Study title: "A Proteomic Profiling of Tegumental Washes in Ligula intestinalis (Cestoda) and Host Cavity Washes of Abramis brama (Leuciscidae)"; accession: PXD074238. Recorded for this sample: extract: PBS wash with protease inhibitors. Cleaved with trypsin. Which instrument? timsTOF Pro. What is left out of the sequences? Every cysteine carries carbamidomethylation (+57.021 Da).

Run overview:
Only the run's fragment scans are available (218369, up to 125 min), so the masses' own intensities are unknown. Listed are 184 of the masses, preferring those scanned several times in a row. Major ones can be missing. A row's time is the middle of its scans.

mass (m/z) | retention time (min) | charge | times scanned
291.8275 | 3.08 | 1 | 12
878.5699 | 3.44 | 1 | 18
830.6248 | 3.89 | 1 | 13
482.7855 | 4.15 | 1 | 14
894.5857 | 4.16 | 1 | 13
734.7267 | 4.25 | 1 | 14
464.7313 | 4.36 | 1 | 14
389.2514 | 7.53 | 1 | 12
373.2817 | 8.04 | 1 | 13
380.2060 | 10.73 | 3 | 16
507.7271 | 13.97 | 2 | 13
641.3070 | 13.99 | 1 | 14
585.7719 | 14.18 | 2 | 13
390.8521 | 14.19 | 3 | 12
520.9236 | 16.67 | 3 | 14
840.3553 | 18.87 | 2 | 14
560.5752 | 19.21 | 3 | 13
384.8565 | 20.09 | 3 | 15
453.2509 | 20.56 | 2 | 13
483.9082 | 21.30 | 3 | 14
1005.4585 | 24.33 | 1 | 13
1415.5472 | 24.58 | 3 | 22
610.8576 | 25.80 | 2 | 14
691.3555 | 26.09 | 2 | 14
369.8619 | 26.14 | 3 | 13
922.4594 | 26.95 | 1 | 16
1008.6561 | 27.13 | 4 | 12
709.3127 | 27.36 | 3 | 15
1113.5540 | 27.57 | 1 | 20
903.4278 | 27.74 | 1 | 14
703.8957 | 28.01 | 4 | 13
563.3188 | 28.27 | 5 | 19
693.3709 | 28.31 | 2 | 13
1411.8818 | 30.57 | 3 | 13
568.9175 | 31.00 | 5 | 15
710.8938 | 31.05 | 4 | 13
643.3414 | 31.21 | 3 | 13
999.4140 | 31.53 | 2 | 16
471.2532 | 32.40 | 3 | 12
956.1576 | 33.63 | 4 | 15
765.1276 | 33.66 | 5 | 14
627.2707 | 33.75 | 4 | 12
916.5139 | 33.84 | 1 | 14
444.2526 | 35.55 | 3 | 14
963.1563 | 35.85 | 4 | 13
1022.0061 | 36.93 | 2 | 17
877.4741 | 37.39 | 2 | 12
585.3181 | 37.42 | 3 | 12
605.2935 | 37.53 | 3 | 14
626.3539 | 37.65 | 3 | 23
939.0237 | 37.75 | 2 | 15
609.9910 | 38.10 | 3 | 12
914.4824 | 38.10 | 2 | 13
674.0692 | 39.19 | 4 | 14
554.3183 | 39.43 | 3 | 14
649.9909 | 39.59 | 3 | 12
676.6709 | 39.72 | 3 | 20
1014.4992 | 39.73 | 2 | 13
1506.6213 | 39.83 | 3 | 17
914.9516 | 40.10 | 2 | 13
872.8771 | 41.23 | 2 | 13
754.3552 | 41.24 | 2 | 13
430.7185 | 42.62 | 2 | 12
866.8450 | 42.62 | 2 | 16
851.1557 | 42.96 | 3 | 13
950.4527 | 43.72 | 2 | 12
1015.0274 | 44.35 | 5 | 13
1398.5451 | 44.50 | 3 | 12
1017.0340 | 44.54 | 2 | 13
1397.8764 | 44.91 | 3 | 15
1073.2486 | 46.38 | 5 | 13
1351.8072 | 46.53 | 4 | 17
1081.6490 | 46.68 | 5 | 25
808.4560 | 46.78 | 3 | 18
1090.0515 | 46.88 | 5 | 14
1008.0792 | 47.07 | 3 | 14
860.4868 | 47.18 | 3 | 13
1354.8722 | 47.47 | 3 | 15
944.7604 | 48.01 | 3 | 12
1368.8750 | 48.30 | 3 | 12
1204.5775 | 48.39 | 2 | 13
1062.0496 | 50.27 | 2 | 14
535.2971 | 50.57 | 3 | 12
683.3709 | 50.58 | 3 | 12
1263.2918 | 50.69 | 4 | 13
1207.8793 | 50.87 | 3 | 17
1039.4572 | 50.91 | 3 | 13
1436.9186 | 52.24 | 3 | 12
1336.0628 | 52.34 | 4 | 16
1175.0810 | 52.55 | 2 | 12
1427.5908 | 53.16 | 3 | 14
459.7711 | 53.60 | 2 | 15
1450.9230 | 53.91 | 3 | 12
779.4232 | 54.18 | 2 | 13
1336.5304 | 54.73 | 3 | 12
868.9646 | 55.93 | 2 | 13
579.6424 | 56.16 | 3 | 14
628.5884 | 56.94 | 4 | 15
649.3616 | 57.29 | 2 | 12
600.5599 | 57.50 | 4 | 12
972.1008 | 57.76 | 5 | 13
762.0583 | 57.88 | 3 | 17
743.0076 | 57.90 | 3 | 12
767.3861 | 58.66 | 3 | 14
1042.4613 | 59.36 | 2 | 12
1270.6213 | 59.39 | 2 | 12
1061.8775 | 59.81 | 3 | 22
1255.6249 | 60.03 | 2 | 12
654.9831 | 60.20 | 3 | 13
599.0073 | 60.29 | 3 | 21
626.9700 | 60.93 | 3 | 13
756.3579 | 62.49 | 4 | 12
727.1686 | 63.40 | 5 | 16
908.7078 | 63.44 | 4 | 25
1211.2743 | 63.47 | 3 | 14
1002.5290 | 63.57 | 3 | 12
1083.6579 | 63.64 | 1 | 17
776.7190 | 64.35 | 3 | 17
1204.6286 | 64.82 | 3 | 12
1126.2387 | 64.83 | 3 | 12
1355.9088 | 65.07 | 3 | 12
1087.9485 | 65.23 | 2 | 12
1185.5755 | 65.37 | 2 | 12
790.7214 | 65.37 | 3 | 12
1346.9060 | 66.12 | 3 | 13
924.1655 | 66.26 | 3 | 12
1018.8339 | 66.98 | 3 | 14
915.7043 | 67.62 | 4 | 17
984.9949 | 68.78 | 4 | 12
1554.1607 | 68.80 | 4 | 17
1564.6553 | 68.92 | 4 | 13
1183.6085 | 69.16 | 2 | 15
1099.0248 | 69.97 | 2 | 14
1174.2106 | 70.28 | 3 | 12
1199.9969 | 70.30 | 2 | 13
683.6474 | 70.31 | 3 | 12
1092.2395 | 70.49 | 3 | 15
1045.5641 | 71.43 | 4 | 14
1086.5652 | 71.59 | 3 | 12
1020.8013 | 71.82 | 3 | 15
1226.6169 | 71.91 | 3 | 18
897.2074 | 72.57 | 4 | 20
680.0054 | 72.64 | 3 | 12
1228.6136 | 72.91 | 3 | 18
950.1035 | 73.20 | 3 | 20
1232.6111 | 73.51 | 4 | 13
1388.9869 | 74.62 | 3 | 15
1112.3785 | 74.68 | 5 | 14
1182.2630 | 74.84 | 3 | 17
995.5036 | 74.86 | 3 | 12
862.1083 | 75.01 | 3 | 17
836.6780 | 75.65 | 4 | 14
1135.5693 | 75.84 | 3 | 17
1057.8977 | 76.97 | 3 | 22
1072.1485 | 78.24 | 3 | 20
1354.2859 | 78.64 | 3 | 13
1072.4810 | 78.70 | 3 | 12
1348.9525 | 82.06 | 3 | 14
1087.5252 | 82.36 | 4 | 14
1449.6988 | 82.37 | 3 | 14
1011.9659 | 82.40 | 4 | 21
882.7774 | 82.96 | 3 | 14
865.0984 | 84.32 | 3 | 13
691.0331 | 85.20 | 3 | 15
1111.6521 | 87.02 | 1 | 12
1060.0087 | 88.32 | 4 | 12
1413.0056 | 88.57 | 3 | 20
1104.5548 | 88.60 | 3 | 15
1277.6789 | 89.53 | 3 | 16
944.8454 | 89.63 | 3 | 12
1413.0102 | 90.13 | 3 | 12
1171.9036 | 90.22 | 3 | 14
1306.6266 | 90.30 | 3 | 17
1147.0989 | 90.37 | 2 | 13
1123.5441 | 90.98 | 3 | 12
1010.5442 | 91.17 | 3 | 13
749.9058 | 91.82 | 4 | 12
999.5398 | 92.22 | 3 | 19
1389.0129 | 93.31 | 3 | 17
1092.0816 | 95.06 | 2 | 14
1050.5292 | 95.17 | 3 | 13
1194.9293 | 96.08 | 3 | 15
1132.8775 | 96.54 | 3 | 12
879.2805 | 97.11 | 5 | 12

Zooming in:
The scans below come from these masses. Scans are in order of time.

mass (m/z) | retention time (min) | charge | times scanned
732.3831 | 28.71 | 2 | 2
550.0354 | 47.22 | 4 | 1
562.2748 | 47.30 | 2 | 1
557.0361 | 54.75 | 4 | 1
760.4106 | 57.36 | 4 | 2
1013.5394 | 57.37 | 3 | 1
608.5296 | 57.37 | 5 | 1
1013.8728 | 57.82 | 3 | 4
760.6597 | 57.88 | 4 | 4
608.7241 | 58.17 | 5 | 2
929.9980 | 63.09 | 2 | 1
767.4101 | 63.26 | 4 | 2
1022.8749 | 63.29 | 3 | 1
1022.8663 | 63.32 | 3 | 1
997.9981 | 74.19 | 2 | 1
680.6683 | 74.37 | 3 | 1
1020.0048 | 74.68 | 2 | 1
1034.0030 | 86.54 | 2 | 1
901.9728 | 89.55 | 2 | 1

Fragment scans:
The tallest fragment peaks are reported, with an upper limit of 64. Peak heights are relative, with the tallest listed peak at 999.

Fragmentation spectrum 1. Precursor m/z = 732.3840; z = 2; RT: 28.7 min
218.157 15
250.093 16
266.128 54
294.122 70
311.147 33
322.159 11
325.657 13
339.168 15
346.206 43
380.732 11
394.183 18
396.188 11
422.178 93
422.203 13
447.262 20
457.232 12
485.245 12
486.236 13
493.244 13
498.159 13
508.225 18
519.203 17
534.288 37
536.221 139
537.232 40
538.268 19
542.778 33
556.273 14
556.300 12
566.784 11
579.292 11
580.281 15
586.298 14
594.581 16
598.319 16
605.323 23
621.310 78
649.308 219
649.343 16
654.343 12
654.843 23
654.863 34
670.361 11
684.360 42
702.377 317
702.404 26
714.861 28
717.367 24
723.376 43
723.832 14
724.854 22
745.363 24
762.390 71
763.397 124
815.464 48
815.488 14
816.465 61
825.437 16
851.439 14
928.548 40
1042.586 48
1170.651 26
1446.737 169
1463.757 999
Assigned peaks: 266.128 (a(3)) | 294.122 (b(3)) | 346.206 (y(4)) | 394.183 (a(4)) | 422.178 (b(4)) | 447.262 (y(5)) | 457.232 (b(9)-NH3^2) | 508.225 (a(5)) | 519.203 (b(5)-NH3) | 534.288 (y(6)) | 536.221 (b(5)) | 579.292 (b(12)-H2O^2) | 605.323 (y(7)) | 621.310 (a(6)) | 649.308 (b(6)) | 684.360 (y(8)-H2O) | 702.377 (y(8)) | 723.376 (precursor-H2O^2) | 745.363 (b(7)-NH3) | 762.390 (b(7)) | 815.464 (y(9)) | 928.548 (y(10)) | 1042.586 (y(11)) | 1170.651 (y(12)) | 1463.757 (precursor)
Possible sequences:
#1 (+27.99)-GAHQNIIPASTGAAK 85%
#2 another sequence or form 15%

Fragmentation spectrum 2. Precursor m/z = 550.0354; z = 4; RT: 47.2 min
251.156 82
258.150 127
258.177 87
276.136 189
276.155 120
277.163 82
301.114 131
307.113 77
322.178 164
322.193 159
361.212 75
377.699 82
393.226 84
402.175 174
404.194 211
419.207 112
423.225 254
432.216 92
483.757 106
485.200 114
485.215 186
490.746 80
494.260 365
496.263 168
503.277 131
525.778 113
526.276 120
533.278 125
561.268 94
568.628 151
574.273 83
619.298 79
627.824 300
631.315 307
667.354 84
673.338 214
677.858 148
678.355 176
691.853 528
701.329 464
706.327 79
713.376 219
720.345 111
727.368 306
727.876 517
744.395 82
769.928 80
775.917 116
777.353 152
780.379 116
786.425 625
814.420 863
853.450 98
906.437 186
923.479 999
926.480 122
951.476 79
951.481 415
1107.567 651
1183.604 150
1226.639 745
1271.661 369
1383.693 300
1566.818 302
Assigned peaks: 258.150 (y(2)-H2O) | 276.136 (FQ internal) | 276.155 (y(2)) | 393.226 (ALHA internal) | 402.175 (b(3)-NH3) | 404.194 (GFQA internal) | 419.207 (b(3)) | 423.225 (y(3)) | 485.215 (HAFE internal) | 494.260 (y(4)) | 525.778 (b(9)^2) | 526.276 (b(9)^2 13C) | 568.628 (b(15)^3) | 619.298 (b(11)-NH3^2) | 627.824 (b(11)^2) | 631.315 (y(5)) | 673.338 (a(6)) | 691.853 (b(12)^2) | 701.329 (b(6)) | 727.368 (b(13)^2) | 727.876 (b(13)^2 13C) | 744.395 (y(6)) | 786.425 (a(7)) | 814.420 (b(7)) | 923.479 (a(8)) | 926.480 (y(8)-NH3) | 951.481 (b(8)) | 1107.567 (b(10)) | 1383.693 (y(12)) | 1566.818 (b(14))
Possible sequences:
#1 FDRPGQLHVGFQALHAFEK 99%

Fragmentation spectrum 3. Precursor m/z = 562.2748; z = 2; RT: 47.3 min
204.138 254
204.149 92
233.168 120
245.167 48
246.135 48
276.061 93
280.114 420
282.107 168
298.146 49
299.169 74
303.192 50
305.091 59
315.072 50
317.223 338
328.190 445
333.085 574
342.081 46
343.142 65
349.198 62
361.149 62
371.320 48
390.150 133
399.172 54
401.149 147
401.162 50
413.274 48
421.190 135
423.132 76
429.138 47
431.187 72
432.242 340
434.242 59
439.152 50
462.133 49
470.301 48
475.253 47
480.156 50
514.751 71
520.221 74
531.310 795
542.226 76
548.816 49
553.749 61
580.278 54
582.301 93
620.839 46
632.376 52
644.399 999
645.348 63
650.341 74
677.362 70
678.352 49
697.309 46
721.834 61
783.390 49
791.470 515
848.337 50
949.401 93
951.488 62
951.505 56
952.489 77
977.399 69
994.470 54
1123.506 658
Assigned peaks: 204.138 (y(2)) | 305.091 (a(3)) | 315.072 (b(3)-H2O) | 317.223 (y(3)) | 328.190 (IVD internal) | 333.085 (b(3)) | 421.190 (CFI internal) | 423.132 (DCF internal) | 432.242 (y(4)) | 475.253 (FIVD internal) | 480.156 (b(4)) | 531.310 (y(5)) | 644.399 (y(6)) | 791.470 (y(7)) | 951.505 (y(8))
Possible sequences:
#1 GDCFIVDLGK 99%

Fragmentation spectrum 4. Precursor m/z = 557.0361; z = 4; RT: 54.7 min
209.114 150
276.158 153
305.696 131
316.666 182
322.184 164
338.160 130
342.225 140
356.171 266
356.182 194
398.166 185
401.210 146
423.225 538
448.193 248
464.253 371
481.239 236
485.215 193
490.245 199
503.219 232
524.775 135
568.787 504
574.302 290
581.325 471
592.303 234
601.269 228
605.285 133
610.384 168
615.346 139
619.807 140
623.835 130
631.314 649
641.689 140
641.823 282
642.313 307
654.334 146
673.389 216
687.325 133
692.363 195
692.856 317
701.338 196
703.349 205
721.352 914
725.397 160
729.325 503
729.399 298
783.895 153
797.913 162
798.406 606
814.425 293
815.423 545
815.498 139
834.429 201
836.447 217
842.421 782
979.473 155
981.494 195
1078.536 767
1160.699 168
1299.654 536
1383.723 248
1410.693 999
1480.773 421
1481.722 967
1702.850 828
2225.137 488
Against scan 2, the neutral mass is about 28.00 Da heavier. The peaks in common include that scan's y(2), y(3), y(5) and y(12). Shifted by that mass, divided by the ion's charge: scan 2's b(6) to 729.325, b(7) to 842.421, b(8) to 979.473, b(11)^2 to 641.823.
Assigned peaks: 276.158 (y(2)) | 356.171 (HAF internal) | 423.225 (y(3)) | 481.239 (b(8)-H2O^2) | 485.215 (HAFE internal) | 490.245 (b(8)^2) | 574.302 (y(10)^2) | 601.269 (b(5)) | 623.835 (y(11)^2) | 631.314 (y(5)) | 641.823 (b(11)^2) | 692.363 (y(12)^2) | 701.338 (a(6)) | 729.325 (b(6)) | 797.913 (b(14)^2) | 798.406 (y(7)-NH3) | 814.425 (a(7)) | 842.421 (b(7)) | 979.473 (b(8)) | 1078.536 (b(9)) | 1383.723 (y(12)) | 1410.693 (b(12)) | 1481.722 (b(13)) | 2225.137 (precursor)
Possible sequences:
#1 (+27.99)-FDRPGQLHVGFQALHAFEK 75%
#2 another sequence or form 25%

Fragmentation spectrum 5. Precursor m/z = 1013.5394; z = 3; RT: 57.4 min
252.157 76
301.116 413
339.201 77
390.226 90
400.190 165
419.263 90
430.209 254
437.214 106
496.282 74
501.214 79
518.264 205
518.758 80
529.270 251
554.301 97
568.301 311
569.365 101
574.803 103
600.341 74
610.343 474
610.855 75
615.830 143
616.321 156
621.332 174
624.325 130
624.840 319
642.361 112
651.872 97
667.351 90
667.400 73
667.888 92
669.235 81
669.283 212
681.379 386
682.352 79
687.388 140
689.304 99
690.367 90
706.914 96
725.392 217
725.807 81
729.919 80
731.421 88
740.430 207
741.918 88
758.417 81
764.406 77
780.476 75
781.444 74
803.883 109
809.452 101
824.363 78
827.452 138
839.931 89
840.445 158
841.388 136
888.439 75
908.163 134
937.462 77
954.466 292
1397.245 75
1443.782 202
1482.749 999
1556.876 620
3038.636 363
Assigned peaks: 430.209 (PAFN internal) | 437.214 (b(4)) | 518.264 (b(10)^2) | 518.758 (y(11)-NH3^2) | 615.830 (b(12)-NH3^2) | 621.332 (b(6)) | 642.361 (PAFNVI internal) | 824.363 (y(9)-NH3) | 839.931 (y(17)^2) | 841.388 (y(9)) | 937.462 (y(10)-NH3) | 954.466 (y(10)) | 1482.749 (y(15)) | 1556.876 (b(15))
Possible sequences:
#1 HIADLAGNKDVILPVPAFNVINGGSHAGNK 60%
#2 another sequence or form 40%

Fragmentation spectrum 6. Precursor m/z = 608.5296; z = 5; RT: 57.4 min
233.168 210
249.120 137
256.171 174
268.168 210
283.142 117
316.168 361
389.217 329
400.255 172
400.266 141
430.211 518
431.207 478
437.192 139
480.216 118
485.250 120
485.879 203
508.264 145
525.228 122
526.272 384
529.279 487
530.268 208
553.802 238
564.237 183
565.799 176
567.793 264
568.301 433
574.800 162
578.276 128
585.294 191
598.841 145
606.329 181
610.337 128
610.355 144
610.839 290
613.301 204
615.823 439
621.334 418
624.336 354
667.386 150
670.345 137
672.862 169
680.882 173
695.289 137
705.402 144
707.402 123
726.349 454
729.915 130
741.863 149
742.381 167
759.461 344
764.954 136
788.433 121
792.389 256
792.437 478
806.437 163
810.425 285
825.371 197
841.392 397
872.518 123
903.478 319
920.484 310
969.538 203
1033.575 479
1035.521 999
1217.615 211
Assigned peaks: 389.217 (y(4)) | 526.272 (y(5)) | 567.793 (b(11)^2) | 613.301 (y(6)) | 615.823 (b(12)-NH3^2) | 621.334 (b(6)) | 624.336 (b(12)^2) | 680.882 (b(13)^2) | 741.863 (y(15)^2) | 792.389 (b(8)) | 841.392 (y(9)) | 903.478 (b(9)-NH3) | 920.484 (b(9)) | 1035.521 (b(10))
Possible sequences:
#1 HIADLAGNKDVILPVPAFNVINGGSHAGNK 90%

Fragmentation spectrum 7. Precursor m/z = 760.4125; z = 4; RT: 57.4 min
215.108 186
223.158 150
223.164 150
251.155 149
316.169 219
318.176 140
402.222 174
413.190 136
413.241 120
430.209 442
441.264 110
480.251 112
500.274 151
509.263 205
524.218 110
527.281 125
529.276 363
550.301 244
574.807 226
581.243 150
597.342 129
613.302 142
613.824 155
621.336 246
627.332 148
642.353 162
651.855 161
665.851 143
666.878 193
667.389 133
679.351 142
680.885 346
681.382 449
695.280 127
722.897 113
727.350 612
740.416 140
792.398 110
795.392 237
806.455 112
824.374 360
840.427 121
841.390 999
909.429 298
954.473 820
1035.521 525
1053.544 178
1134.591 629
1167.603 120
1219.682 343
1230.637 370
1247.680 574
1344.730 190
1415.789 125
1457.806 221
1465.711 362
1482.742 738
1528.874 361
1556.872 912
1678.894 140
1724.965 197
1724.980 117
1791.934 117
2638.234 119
The same neutral mass as scan 6, in a different charge state and at about the same time. The peaks in common include that scan's b(6), b(8), b(10), b(13)^2, y(6) and y(9).
Assigned peaks: 223.158 (a(2)) | 251.155 (b(2)) | 318.176 (y(3)) | 413.241 (IADL internal) | 430.209 (PAFN internal) | 509.263 (b(10)-H2O^2) | 527.281 (y(11)^2) | 529.276 (PAFNV internal) | 550.301 (b(5)) | 613.302 (y(6)) | 621.336 (b(6)) | 680.885 (b(13)^2) | 681.382 (b(13)^2 13C) | 727.350 (y(8)) | 792.398 (b(8)) | 824.374 (y(9)-NH3) | 841.390 (y(9)) | 954.473 (y(10)) | 1035.521 (b(10)) | 1053.544 (y(11)) | 1134.591 (b(11)) | 1167.603 (y(12)) | 1219.682 (a(12)) | 1230.637 (b(12)-NH3) | 1247.680 (b(12)) | 1457.806 (b(14)) | 1465.711 (y(15)-NH3) | 1482.742 (y(15)) | 1556.872 (b(15)) | 1678.894 (y(17)) | 1724.965 (b(17)) | 1791.934 (y(18))
Possible sequences:
#1 HIADLAGNKDVILPVPAFNVINGGSHAGNK 99%

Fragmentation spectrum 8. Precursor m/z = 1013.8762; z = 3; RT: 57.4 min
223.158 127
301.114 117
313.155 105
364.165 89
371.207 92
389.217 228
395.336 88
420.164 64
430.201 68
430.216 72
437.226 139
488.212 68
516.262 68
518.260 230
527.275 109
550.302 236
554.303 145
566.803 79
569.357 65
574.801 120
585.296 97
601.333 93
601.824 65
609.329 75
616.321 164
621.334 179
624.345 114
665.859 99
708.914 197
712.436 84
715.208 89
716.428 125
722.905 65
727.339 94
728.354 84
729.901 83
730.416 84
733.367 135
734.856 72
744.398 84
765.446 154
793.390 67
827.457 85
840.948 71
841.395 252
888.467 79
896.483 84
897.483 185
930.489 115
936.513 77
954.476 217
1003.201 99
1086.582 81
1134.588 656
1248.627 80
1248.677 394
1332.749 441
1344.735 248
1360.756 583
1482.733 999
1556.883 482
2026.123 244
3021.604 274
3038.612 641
Assigned peaks: 223.158 (a(2)) | 389.217 (y(4)) | 518.260 (b(10)^2) | 527.275 (y(11)^2) | 550.302 (b(5)) | 621.334 (b(6)) | 624.345 (b(12)^2) | 727.339 (y(8)) | 733.367 (y(15)-NH3^2) | 827.457 (b(16)^2) | 841.395 (y(9)) | 896.483 (y(18)^2) | 936.513 (b(18)^2) | 954.476 (y(10)) | 1134.588 (b(11)) | 1248.677 (b(25)-NH3^2) | 1360.756 (b(13)) | 1482.733 (y(15)) | 1556.883 (b(15)) | 3038.612 (precursor)
Possible sequences:
#1 HIADLAGNKDVILPVPAFNVINGGSHAGNK selected as M+1 90%

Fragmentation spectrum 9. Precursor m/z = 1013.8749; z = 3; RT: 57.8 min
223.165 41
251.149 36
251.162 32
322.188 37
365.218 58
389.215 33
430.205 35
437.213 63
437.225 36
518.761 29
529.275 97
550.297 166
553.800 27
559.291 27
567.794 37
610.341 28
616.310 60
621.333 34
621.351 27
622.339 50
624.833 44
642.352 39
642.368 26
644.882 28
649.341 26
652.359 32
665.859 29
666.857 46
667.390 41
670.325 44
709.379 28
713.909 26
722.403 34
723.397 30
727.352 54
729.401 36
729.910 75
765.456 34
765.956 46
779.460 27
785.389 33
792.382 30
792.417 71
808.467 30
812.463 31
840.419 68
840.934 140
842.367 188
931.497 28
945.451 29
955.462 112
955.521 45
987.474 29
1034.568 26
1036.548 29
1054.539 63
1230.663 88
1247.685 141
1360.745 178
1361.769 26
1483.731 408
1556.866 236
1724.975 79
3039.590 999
Relative to scan 7, the neutral mass is about 0.98 Da heavier. The peaks in common include that scan's b(2), b(5), b(6), b(12), b(15), b(17) and y(8). Moved by the same mass: that scan's y(9) to 842.367, y(10) to 955.462, y(11) to 1054.539, y(15) to 1483.731.
Assigned peaks: 251.149 (b(2)) | 322.188 (b(3)) | 365.218 (PVPA internal) | 389.215 (y(4)) | 430.205 (PAFN internal) | 437.213 (b(4)) | 518.761 (y(11)-H2O^2) | 529.275 (PAFNV internal) | 550.297 (b(5)) | 559.291 (b(11)-NH3^2) | 567.794 (b(11)^2) | 621.333 (b(6)) | 670.325 (y(7)) | 727.352 (y(8)) | 729.401 (b(14)^2) | 840.419 (y(17)^2) | 842.367 (y(9)) | 955.462 (y(10)) | 1034.568 (b(20)-NH3^2) | 1054.539 (y(11)) | 1230.663 (b(12)-NH3) | 1247.685 (b(12)) | 1360.745 (b(13)) | 1483.731 (y(15)) | 1556.866 (b(15)) | 1724.975 (b(17)) | 3039.590 (precursor)
Possible sequences:
#1 HIADLAGNKDVILPVPAFNVIN(+0.98)GGSHAGNK 99%

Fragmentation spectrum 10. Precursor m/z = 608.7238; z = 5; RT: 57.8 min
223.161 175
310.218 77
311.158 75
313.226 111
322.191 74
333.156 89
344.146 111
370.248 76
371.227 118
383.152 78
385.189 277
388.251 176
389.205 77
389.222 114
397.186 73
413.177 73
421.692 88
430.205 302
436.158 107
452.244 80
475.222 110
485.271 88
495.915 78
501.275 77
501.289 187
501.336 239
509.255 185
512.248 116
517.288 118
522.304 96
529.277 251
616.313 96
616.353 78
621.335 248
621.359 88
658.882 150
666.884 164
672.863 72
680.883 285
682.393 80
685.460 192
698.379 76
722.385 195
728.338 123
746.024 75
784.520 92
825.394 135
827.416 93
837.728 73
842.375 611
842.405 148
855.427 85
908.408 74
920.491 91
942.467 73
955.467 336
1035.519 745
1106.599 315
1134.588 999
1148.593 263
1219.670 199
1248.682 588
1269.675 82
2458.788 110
Assigned peaks: 322.191 (b(3)) | 333.156 (AFN internal) | 413.177 (y(9)-NH3^2) | 421.692 (y(9)^2) | 430.205 (PAFN internal) | 452.244 (b(9)-NH3^2) | 509.255 (b(10)-H2O^2) | 529.277 (PAFNV internal) | 621.335 (b(6)) | 680.883 (b(13)^2) | 728.338 (y(8)) | 842.375 (y(9)) | 920.491 (b(9)) | 955.467 (y(10)) | 1035.519 (b(10)) | 1106.599 (a(11)) | 1134.588 (b(11))
Possible sequences:
#1 HIADLAGNKDVILPVPAFNVINGGSHAGN(+0.98)K 45%
#2 HIADLAGNKDVILPVPAFNVIN(+0.98)GGSHAGNK 20%
#3 another sequence or form 35%
Localization is not certain.

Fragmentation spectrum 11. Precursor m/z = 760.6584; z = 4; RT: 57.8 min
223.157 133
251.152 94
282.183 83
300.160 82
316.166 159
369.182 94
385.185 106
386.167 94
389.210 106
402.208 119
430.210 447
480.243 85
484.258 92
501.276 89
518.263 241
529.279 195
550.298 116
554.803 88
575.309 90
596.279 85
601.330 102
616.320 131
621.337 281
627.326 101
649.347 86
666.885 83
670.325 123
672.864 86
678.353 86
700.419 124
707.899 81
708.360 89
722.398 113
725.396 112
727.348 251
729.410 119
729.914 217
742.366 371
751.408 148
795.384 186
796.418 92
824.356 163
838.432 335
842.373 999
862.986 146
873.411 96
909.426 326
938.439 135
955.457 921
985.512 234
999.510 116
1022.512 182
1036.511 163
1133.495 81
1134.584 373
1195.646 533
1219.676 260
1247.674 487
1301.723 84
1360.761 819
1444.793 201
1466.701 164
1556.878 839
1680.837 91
Same neutral mass as scan 9, in a different charge state and at about the same time. Shared peaks include scan 9's b(13), b(14)^2, b(15), y(4), y(7), y(8), y(9) and y(10).
Assigned peaks: 223.157 (a(2)) | 251.152 (b(2)) | 316.166 (PAF internal) | 389.210 (y(4)) | 430.210 (PAFN internal) | 518.263 (b(10)^2) | 529.279 (PAFNV internal) | 550.298 (b(5)) | 596.279 (y(6)-NH3) | 621.337 (b(6)) | 670.325 (y(7)) | 678.353 (b(7)) | 727.348 (y(8)) | 729.410 (b(14)^2) | 742.366 (y(15)^2) | 824.356 (y(9)-H2O) | 842.373 (y(9)) | 862.986 (b(17)^2) | 938.439 (y(10)-NH3) | 955.457 (y(10)) | 1036.511 (y(11)-H2O) | 1134.584 (b(11)) | 1219.676 (a(12)) | 1247.674 (b(12)) | 1360.761 (b(13)) | 1466.701 (y(15)-NH3) | 1556.878 (b(15))
Possible sequences:
#1 HIADLAGNKDVILPVPAFNVIN(+0.98)GGSHAGNK 99%

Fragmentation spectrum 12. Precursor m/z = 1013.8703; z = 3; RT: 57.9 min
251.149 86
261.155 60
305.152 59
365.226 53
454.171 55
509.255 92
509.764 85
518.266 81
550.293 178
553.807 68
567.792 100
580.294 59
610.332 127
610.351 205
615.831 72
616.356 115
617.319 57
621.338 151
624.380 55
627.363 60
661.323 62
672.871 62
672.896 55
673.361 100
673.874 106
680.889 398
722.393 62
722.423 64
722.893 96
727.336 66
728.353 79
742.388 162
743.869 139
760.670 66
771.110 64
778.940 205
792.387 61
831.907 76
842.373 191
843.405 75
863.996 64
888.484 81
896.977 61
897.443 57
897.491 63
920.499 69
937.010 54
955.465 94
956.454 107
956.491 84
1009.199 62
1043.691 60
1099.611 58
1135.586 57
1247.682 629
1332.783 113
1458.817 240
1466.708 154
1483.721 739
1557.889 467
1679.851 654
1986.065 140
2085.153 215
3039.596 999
Same precursor as scan 9 and at about the same time. The peaks in common include scan 9's b(5), b(6), b(11)^2, b(12), y(8), y(9), y(10) and y(15).
Assigned peaks: 251.149 (b(2)) | 261.155 (y(2)) | 509.255 (y(5)-NH3) | 518.266 (b(10)^2) | 550.293 (b(5)) | 567.792 (b(11)^2) | 615.831 (b(12)-NH3^2) | 621.338 (b(6)) | 680.889 (b(13)^2) | 727.336 (y(8)) | 778.940 (b(15)^2) | 792.387 (b(8)) | 831.907 (y(17)-NH3^2) | 842.373 (y(9)) | 896.977 (y(18)^2) | 920.499 (b(9)) | 955.465 (y(10)) | 1099.611 (b(21)^2) | 1247.682 (b(12)) | 1466.708 (y(15)-NH3) | 1483.721 (y(15)) | 1679.851 (y(17)) | 1986.065 (b(19)) | 2085.153 (b(20)) | 3039.596 (precursor)
Possible sequences:
#1 HIADLAGNKDVILPVPAFNVIN(+0.98)GGSHAGNK 95%

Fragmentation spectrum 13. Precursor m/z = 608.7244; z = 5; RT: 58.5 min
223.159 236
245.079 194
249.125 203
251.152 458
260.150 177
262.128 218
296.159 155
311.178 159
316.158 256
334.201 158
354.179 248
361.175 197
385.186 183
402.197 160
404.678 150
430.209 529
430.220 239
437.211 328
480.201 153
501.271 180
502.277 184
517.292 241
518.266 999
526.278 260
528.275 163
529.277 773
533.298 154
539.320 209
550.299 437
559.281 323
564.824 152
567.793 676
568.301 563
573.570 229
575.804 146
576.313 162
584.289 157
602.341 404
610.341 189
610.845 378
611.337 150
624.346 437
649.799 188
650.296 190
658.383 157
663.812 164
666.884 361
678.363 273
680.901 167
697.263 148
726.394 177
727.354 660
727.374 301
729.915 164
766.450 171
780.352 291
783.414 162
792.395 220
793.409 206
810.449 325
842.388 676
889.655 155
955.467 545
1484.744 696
Same neutral mass as scan 12, in a different charge state. The peaks in common include that scan's b(2), b(5), b(10)^2, y(8), y(9) and y(10).
Assigned peaks: 223.159 (a(2)) | 251.152 (b(2)) | 311.178 (b(6)^2) | 430.209 (PAFN internal) | 518.266 (b(10)^2) | 526.278 (y(5)) | 528.275 (y(16)^3) | 529.277 (PAFNV internal) | 550.299 (b(5)) | 624.346 (b(12)^2) | 678.363 (b(7)) | 727.354 (y(8)) | 842.388 (y(9)) | 955.467 (y(10))
Possible sequences:
#1 HIADLAGNKDVILPVPAFNVIN(+0.98)GGSHAGNK 90%

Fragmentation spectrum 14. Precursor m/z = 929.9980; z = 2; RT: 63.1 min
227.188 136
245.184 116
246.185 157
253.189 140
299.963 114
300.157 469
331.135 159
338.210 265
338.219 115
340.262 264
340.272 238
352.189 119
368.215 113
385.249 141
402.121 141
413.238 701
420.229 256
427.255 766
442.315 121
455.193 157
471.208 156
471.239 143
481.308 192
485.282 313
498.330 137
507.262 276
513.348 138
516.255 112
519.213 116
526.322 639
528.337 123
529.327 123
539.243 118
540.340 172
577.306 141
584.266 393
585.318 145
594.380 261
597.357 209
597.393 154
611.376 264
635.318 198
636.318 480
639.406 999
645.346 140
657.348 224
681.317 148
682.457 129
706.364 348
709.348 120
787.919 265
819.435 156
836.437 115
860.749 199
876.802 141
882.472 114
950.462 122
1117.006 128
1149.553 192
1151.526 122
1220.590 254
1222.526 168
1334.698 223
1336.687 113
Assigned peaks: 300.157 (b(3)) | 413.238 (b(4)) | 420.229 (y(4)) | 498.330 (a(5)) | 507.262 (y(5)) | 526.322 (b(5)) | 635.318 (y(6)) | 639.406 (b(6)) | 706.364 (y(7)) | 819.435 (y(8)) | 836.437 (y(16)-NH3^2) | 1149.553 (y(11)) | 1220.590 (y(12))
Possible sequences:
#1 AVELLLASNEIAQSMAAK 99%

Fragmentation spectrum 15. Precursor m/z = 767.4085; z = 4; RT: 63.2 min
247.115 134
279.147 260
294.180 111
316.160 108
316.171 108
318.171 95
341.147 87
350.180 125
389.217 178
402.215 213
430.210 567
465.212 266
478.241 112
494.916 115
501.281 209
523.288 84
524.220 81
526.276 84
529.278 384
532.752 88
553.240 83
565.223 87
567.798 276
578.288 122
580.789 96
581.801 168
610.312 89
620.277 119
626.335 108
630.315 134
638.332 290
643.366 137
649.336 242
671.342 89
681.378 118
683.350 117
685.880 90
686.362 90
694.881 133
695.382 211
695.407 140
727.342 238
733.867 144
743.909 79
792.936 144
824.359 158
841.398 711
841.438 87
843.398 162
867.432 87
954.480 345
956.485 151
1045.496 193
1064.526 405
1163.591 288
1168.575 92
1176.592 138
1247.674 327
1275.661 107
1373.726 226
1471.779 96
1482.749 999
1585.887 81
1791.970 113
Assigned peaks: 279.147 (b(2)) | 294.180 (PVP internal) | 316.160 (b(6)-H2O^2) | 350.180 (b(3)) | 389.217 (y(4)) | 430.210 (PAFN internal) | 465.212 (b(4)) | 494.916 (y(15)^3) | 526.276 (y(5)) | 529.278 (PAFNV internal) | 578.288 (b(5)) | 581.801 (b(11)^2) | 626.335 (PVPAFN internal) | 638.332 (b(12)^2) | 649.336 (b(6)) | 685.880 (b(13)-H2O^2) | 686.362 (b(13)-NH3^2) | 694.881 (b(13)^2) | 695.382 (b(13)^2 13C) | 727.342 (y(8)) | 792.936 (b(15)^2) | 824.359 (y(9)-NH3) | 841.398 (y(9)) | 954.480 (y(10)) | 1045.496 (b(10)-H2O) | 1247.674 (a(12)) | 1275.661 (b(12)) | 1482.749 (y(15)) | 1791.970 (y(18))
Possible sequences:
#1 (+27.99)-HIADLAGNKDVILPVPAFNVINGGSHAGNK 25%
#2 another sequence or form 75%

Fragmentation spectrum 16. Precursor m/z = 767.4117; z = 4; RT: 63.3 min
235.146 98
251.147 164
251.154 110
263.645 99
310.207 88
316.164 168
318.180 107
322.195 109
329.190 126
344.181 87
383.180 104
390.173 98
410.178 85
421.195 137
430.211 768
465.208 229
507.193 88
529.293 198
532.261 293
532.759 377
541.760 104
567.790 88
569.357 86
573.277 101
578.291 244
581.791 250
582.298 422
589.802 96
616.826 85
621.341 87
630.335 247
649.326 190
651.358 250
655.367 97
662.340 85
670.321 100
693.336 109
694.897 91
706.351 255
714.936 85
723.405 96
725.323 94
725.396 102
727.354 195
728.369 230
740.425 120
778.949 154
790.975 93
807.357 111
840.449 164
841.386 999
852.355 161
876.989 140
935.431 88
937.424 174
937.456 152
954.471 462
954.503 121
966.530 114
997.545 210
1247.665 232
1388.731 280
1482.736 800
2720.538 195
Assigned peaks: 251.147 (a(2)) | 263.645 (y(5)^2) | 316.164 (b(6)-H2O^2) | 318.180 (y(3)) | 421.195 (y(9)^2) | 465.208 (b(4)) | 532.261 (b(10)^2) | 532.759 (b(10)^2 13C) | 573.277 (b(11)-NH3^2) | 578.291 (b(5)) | 581.791 (b(11)^2) | 649.326 (b(6)) | 670.321 (y(7)) | 693.336 (y(14)^2) | 706.351 (b(7)) | 727.354 (y(8)) | 841.386 (y(9)) | 876.989 (b(17)^2) | 937.456 (y(10)-NH3) | 954.471 (y(10)) | 1388.731 (b(13)) | 1482.736 (y(15))
Possible sequences:
#1 (+27.99)-HIADLAGNKDVILPVPAFNVINGGSHAGNK 40%
#2 another sequence or form 60%

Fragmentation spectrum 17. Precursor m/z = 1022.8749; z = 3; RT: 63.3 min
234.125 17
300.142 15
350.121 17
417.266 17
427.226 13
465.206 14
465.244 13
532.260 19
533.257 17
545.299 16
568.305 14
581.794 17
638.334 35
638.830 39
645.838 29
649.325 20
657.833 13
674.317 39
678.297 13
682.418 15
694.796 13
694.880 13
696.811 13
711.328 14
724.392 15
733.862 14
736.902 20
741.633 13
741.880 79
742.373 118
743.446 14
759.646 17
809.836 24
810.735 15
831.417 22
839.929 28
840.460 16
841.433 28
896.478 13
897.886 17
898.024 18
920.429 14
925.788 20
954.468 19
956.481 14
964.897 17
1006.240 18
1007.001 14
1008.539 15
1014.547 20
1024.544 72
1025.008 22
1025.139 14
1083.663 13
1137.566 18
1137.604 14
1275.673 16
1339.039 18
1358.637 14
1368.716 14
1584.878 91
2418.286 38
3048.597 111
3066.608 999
Assigned peaks: 465.206 (b(4)) | 532.260 (b(10)^2) | 581.794 (b(11)^2) | 638.334 (b(12)^2) | 649.325 (b(6)) | 657.833 (y(13)^2) | 694.880 (b(13)^2) | 741.880 (y(15)^2) | 831.417 (y(17)-NH3^2) | 839.929 (y(17)^2) | 896.478 (y(18)^2) | 954.468 (y(10)) | 1275.673 (b(12)) | 1584.878 (b(15)) | 2418.286 (y(24)) | 3066.608 (precursor)
Possible sequences:
#1 (+27.99)-HIADLAGNKDVILPVPAFNVINGGSHAGNK 30%
#2 another sequence or form 70%

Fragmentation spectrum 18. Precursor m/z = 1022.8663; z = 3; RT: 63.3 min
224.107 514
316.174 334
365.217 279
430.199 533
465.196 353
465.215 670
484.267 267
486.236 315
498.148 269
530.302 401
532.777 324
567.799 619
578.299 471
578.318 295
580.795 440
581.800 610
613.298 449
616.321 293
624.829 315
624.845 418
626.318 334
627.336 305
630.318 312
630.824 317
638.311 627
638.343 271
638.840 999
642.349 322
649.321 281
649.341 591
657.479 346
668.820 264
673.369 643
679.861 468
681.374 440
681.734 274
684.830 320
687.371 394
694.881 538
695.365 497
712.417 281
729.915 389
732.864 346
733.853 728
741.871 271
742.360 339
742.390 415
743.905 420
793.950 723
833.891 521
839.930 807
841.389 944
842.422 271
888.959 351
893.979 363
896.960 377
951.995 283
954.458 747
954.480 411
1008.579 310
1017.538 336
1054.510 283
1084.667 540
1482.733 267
Assigned peaks: 224.107 (b(4)-H2O^2) | 365.217 (PVPA internal) | 465.215 (b(4)) | 578.299 (b(5)) | 581.800 (b(11)^2) | 613.298 (y(6)) | 638.343 (b(12)^2) | 649.321 (b(6)) | 684.830 (y(14)-NH3^2) | 694.881 (b(13)^2) | 732.864 (y(15)-H2O^2) | 741.871 (y(15)^2) | 839.930 (y(17)^2) | 841.389 (y(9)) | 954.480 (y(10)) | 1482.733 (y(15))
Possible sequences:
#1 (+27.99)-HIADLAGNKDVILPVPAFNVINGGSHAGNK 35%
#2 another sequence or form 65%

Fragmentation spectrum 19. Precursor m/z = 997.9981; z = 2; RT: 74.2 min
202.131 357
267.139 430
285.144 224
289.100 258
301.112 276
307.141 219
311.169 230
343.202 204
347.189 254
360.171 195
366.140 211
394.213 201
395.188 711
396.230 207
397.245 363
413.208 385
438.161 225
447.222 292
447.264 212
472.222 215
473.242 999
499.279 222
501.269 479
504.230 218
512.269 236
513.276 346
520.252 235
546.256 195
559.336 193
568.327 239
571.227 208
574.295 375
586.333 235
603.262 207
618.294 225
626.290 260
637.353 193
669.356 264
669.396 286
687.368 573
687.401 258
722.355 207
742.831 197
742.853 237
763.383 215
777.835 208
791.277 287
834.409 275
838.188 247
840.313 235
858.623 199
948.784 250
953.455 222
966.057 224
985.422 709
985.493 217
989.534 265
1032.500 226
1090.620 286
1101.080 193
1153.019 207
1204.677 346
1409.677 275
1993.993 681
Assigned peaks: 307.141 (y(2)) | 473.242 (b(4)) | 568.327 (b(5)-H2O) | 586.333 (b(5)) | 669.356 (b(6)-H2O) | 687.368 (b(6)) | 985.422 (y(7)) | 1409.677 (y(11))
Possible sequences:
#1 LDLMITPLLLNYCQCK 30%
#2 another sequence or form 70%

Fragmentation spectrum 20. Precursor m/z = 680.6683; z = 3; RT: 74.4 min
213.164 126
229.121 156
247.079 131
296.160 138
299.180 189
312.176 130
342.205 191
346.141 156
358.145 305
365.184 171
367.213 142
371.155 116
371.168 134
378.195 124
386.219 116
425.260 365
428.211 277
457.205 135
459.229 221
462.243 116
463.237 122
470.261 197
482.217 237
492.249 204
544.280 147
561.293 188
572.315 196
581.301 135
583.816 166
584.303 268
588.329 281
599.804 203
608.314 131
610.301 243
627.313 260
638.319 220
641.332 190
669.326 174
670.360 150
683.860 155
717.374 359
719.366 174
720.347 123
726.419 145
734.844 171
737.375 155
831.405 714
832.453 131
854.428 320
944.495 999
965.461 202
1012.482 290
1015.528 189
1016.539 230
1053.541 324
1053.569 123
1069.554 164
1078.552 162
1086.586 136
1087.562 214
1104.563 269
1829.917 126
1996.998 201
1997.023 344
Assigned peaks: 247.079 (b(2)) | 346.141 (b(3)) | 459.229 (b(4)) | 482.217 (y(4)) | 572.315 (b(5)) | 581.301 (y(5)) | 638.319 (y(6)) | 720.347 (y(7)-NH3) | 734.844 (y(14)^2) | 737.375 (y(7)) | 1012.482 (y(10))
Possible sequences:
#1 DMVILPEMVGSMVGVYN(+0.98)GK 85%
#2 another sequence or form 15%

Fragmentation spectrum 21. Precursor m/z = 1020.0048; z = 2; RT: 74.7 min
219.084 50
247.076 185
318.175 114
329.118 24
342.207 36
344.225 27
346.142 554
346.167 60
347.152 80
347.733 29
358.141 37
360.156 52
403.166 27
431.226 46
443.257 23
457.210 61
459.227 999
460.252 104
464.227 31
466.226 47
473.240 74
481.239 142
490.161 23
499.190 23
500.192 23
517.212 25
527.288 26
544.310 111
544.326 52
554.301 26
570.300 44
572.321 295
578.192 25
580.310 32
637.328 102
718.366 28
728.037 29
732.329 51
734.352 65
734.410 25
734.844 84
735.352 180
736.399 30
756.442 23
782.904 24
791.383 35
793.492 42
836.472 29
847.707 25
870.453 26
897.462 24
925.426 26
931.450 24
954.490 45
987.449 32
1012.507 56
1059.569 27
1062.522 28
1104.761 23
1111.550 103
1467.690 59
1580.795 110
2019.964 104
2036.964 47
Relative to scan 20, the neutral mass is about 0.99 Da lighter. Shared peaks include that scan's b(2), b(3), b(4) and b(5). Moved by the same mass, divided by the ion's charge: scan 20's y(4) to 481.239, y(5) to 580.310, y(6) to 637.328, y(7) to 736.399, y(14)^2 to 734.352.
Assigned peaks: 247.076 (b(2)) | 318.175 (y(3)) | 346.142 (b(3)) | 358.141 (PEM internal) | 360.156 (EMV internal) | 457.210 (PEMV internal) | 459.227 (b(4)) | 481.239 (y(4)) | 554.301 (b(5)-H2O) | 572.321 (b(5)) | 580.310 (y(5)) | 637.328 (y(6)) | 734.352 (y(14)^2) | 736.399 (y(7)) | 954.490 (y(9)) | 1467.690 (y(14)) | 1580.795 (y(15))
Possible sequences:
#1 DMVILPEMVGSMVGVYNGK 99%

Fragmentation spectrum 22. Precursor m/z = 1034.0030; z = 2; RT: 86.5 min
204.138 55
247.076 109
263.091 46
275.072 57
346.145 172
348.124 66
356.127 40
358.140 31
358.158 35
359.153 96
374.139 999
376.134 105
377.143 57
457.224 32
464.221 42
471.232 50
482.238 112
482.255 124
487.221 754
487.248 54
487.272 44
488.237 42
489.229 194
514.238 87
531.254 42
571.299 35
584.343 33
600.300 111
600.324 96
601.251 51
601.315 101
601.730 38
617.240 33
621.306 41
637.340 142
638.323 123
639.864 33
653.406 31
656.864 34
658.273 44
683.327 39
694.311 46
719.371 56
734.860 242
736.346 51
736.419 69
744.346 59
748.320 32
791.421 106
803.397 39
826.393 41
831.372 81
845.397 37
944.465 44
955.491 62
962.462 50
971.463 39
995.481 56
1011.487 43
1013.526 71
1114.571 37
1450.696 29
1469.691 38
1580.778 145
Assigned peaks: 204.138 (y(2)) | 247.076 (a(2)) | 275.072 (b(2)) | 346.145 (a(3)) | 356.127 (b(3)-H2O) | 374.139 (b(3)) | 464.221 (y(4)-NH3) | 487.221 (b(4)) | 600.300 (b(5)) | 621.306 (y(12)^2) | 637.340 (y(6)) | 719.371 (y(7)-NH3) | 826.393 (b(7)) | 1011.487 (y(10)) | 1450.696 (y(14)-NH3) | 1469.691 (b(14)-H2O) | 1580.778 (y(15))
Possible sequences:
#1 (+27.99)-DMVILPEMVGSMVGVYNGK 40%
#2 another sequence or form 60%

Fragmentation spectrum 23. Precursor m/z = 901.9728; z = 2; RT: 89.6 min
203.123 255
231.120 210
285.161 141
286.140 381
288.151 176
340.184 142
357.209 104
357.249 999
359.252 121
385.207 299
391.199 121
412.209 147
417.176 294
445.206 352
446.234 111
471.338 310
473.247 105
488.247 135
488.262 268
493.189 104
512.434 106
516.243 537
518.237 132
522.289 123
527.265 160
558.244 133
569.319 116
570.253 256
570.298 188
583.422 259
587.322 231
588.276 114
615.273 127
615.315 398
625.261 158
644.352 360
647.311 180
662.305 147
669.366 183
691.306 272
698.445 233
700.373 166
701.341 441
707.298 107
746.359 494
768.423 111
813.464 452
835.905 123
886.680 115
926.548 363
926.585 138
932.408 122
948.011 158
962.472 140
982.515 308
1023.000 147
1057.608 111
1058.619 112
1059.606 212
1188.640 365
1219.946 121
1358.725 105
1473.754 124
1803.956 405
Assigned peaks: 203.123 (a(2)) | 231.120 (b(2)) | 286.140 (VDA internal) | 357.249 (y(3)) | 385.207 (VVDA internal) | 417.176 (DAVM internal) | 445.206 (b(4)) | 516.243 (b(5)) | 583.422 (y(5)) | 587.322 (a(6)) | 615.315 (b(6)) | 644.352 (y(11)^2) | 698.445 (y(6)) | 746.359 (b(7)) | 813.464 (y(7)) | 926.548 (y(8)) | 1057.608 (y(9)) | 1058.619 (y(9) 13C) | 1188.640 (y(10)) | 1358.725 (y(12)) | 1473.754 (y(13))
Possible sequences:
#1 MVVDAVMMLDDLLPLK 99%

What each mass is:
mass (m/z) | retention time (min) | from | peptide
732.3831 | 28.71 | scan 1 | (+27.99)-GAHQNIIPASTGAAK
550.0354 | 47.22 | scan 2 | FDRPGQLHVGFQALHAFEK
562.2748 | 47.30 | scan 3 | GDCFIVDLGK
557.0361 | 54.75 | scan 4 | (+27.99)-FDRPGQLHVGFQALHAFEK (uncertain)
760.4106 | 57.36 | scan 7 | HIADLAGNKDVILPVPAFNVINGGSHAGNK
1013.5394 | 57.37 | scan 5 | HIADLAGNKDVILPVPAFNVINGGSHAGNK (uncertain)
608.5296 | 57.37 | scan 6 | HIADLAGNKDVILPVPAFNVINGGSHAGNK
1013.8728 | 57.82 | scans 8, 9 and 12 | HIADLAGNKDVILPVPAFNVIN(+0.98)GGSHAGNK
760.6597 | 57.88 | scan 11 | HIADLAGNKDVILPVPAFNVIN(+0.98)GGSHAGNK
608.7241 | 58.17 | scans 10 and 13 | HIADLAGNKDVILPVPAFNVIN(+0.98)GGSHAGNK
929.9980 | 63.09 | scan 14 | AVELLLASNEIAQSMAAK
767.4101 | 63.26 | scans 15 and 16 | (+27.99)-HIADLAGNKDVILPVPAFNVINGGSHAGNK (only a guess)
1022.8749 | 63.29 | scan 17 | (+27.99)-HIADLAGNKDVILPVPAFNVINGGSHAGNK (only a guess)
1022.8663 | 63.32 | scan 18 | (+27.99)-HIADLAGNKDVILPVPAFNVINGGSHAGNK (only a guess)
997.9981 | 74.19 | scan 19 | LDLMITPLLLNYCQCK (only a guess)
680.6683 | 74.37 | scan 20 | DMVILPEMVGSMVGVYN(+0.98)GK
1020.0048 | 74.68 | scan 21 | DMVILPEMVGSMVGVYNGK
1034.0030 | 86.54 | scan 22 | (+27.99)-DMVILPEMVGSMVGVYNGK (only a guess)
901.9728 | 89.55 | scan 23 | MVVDAVMMLDDLLPLK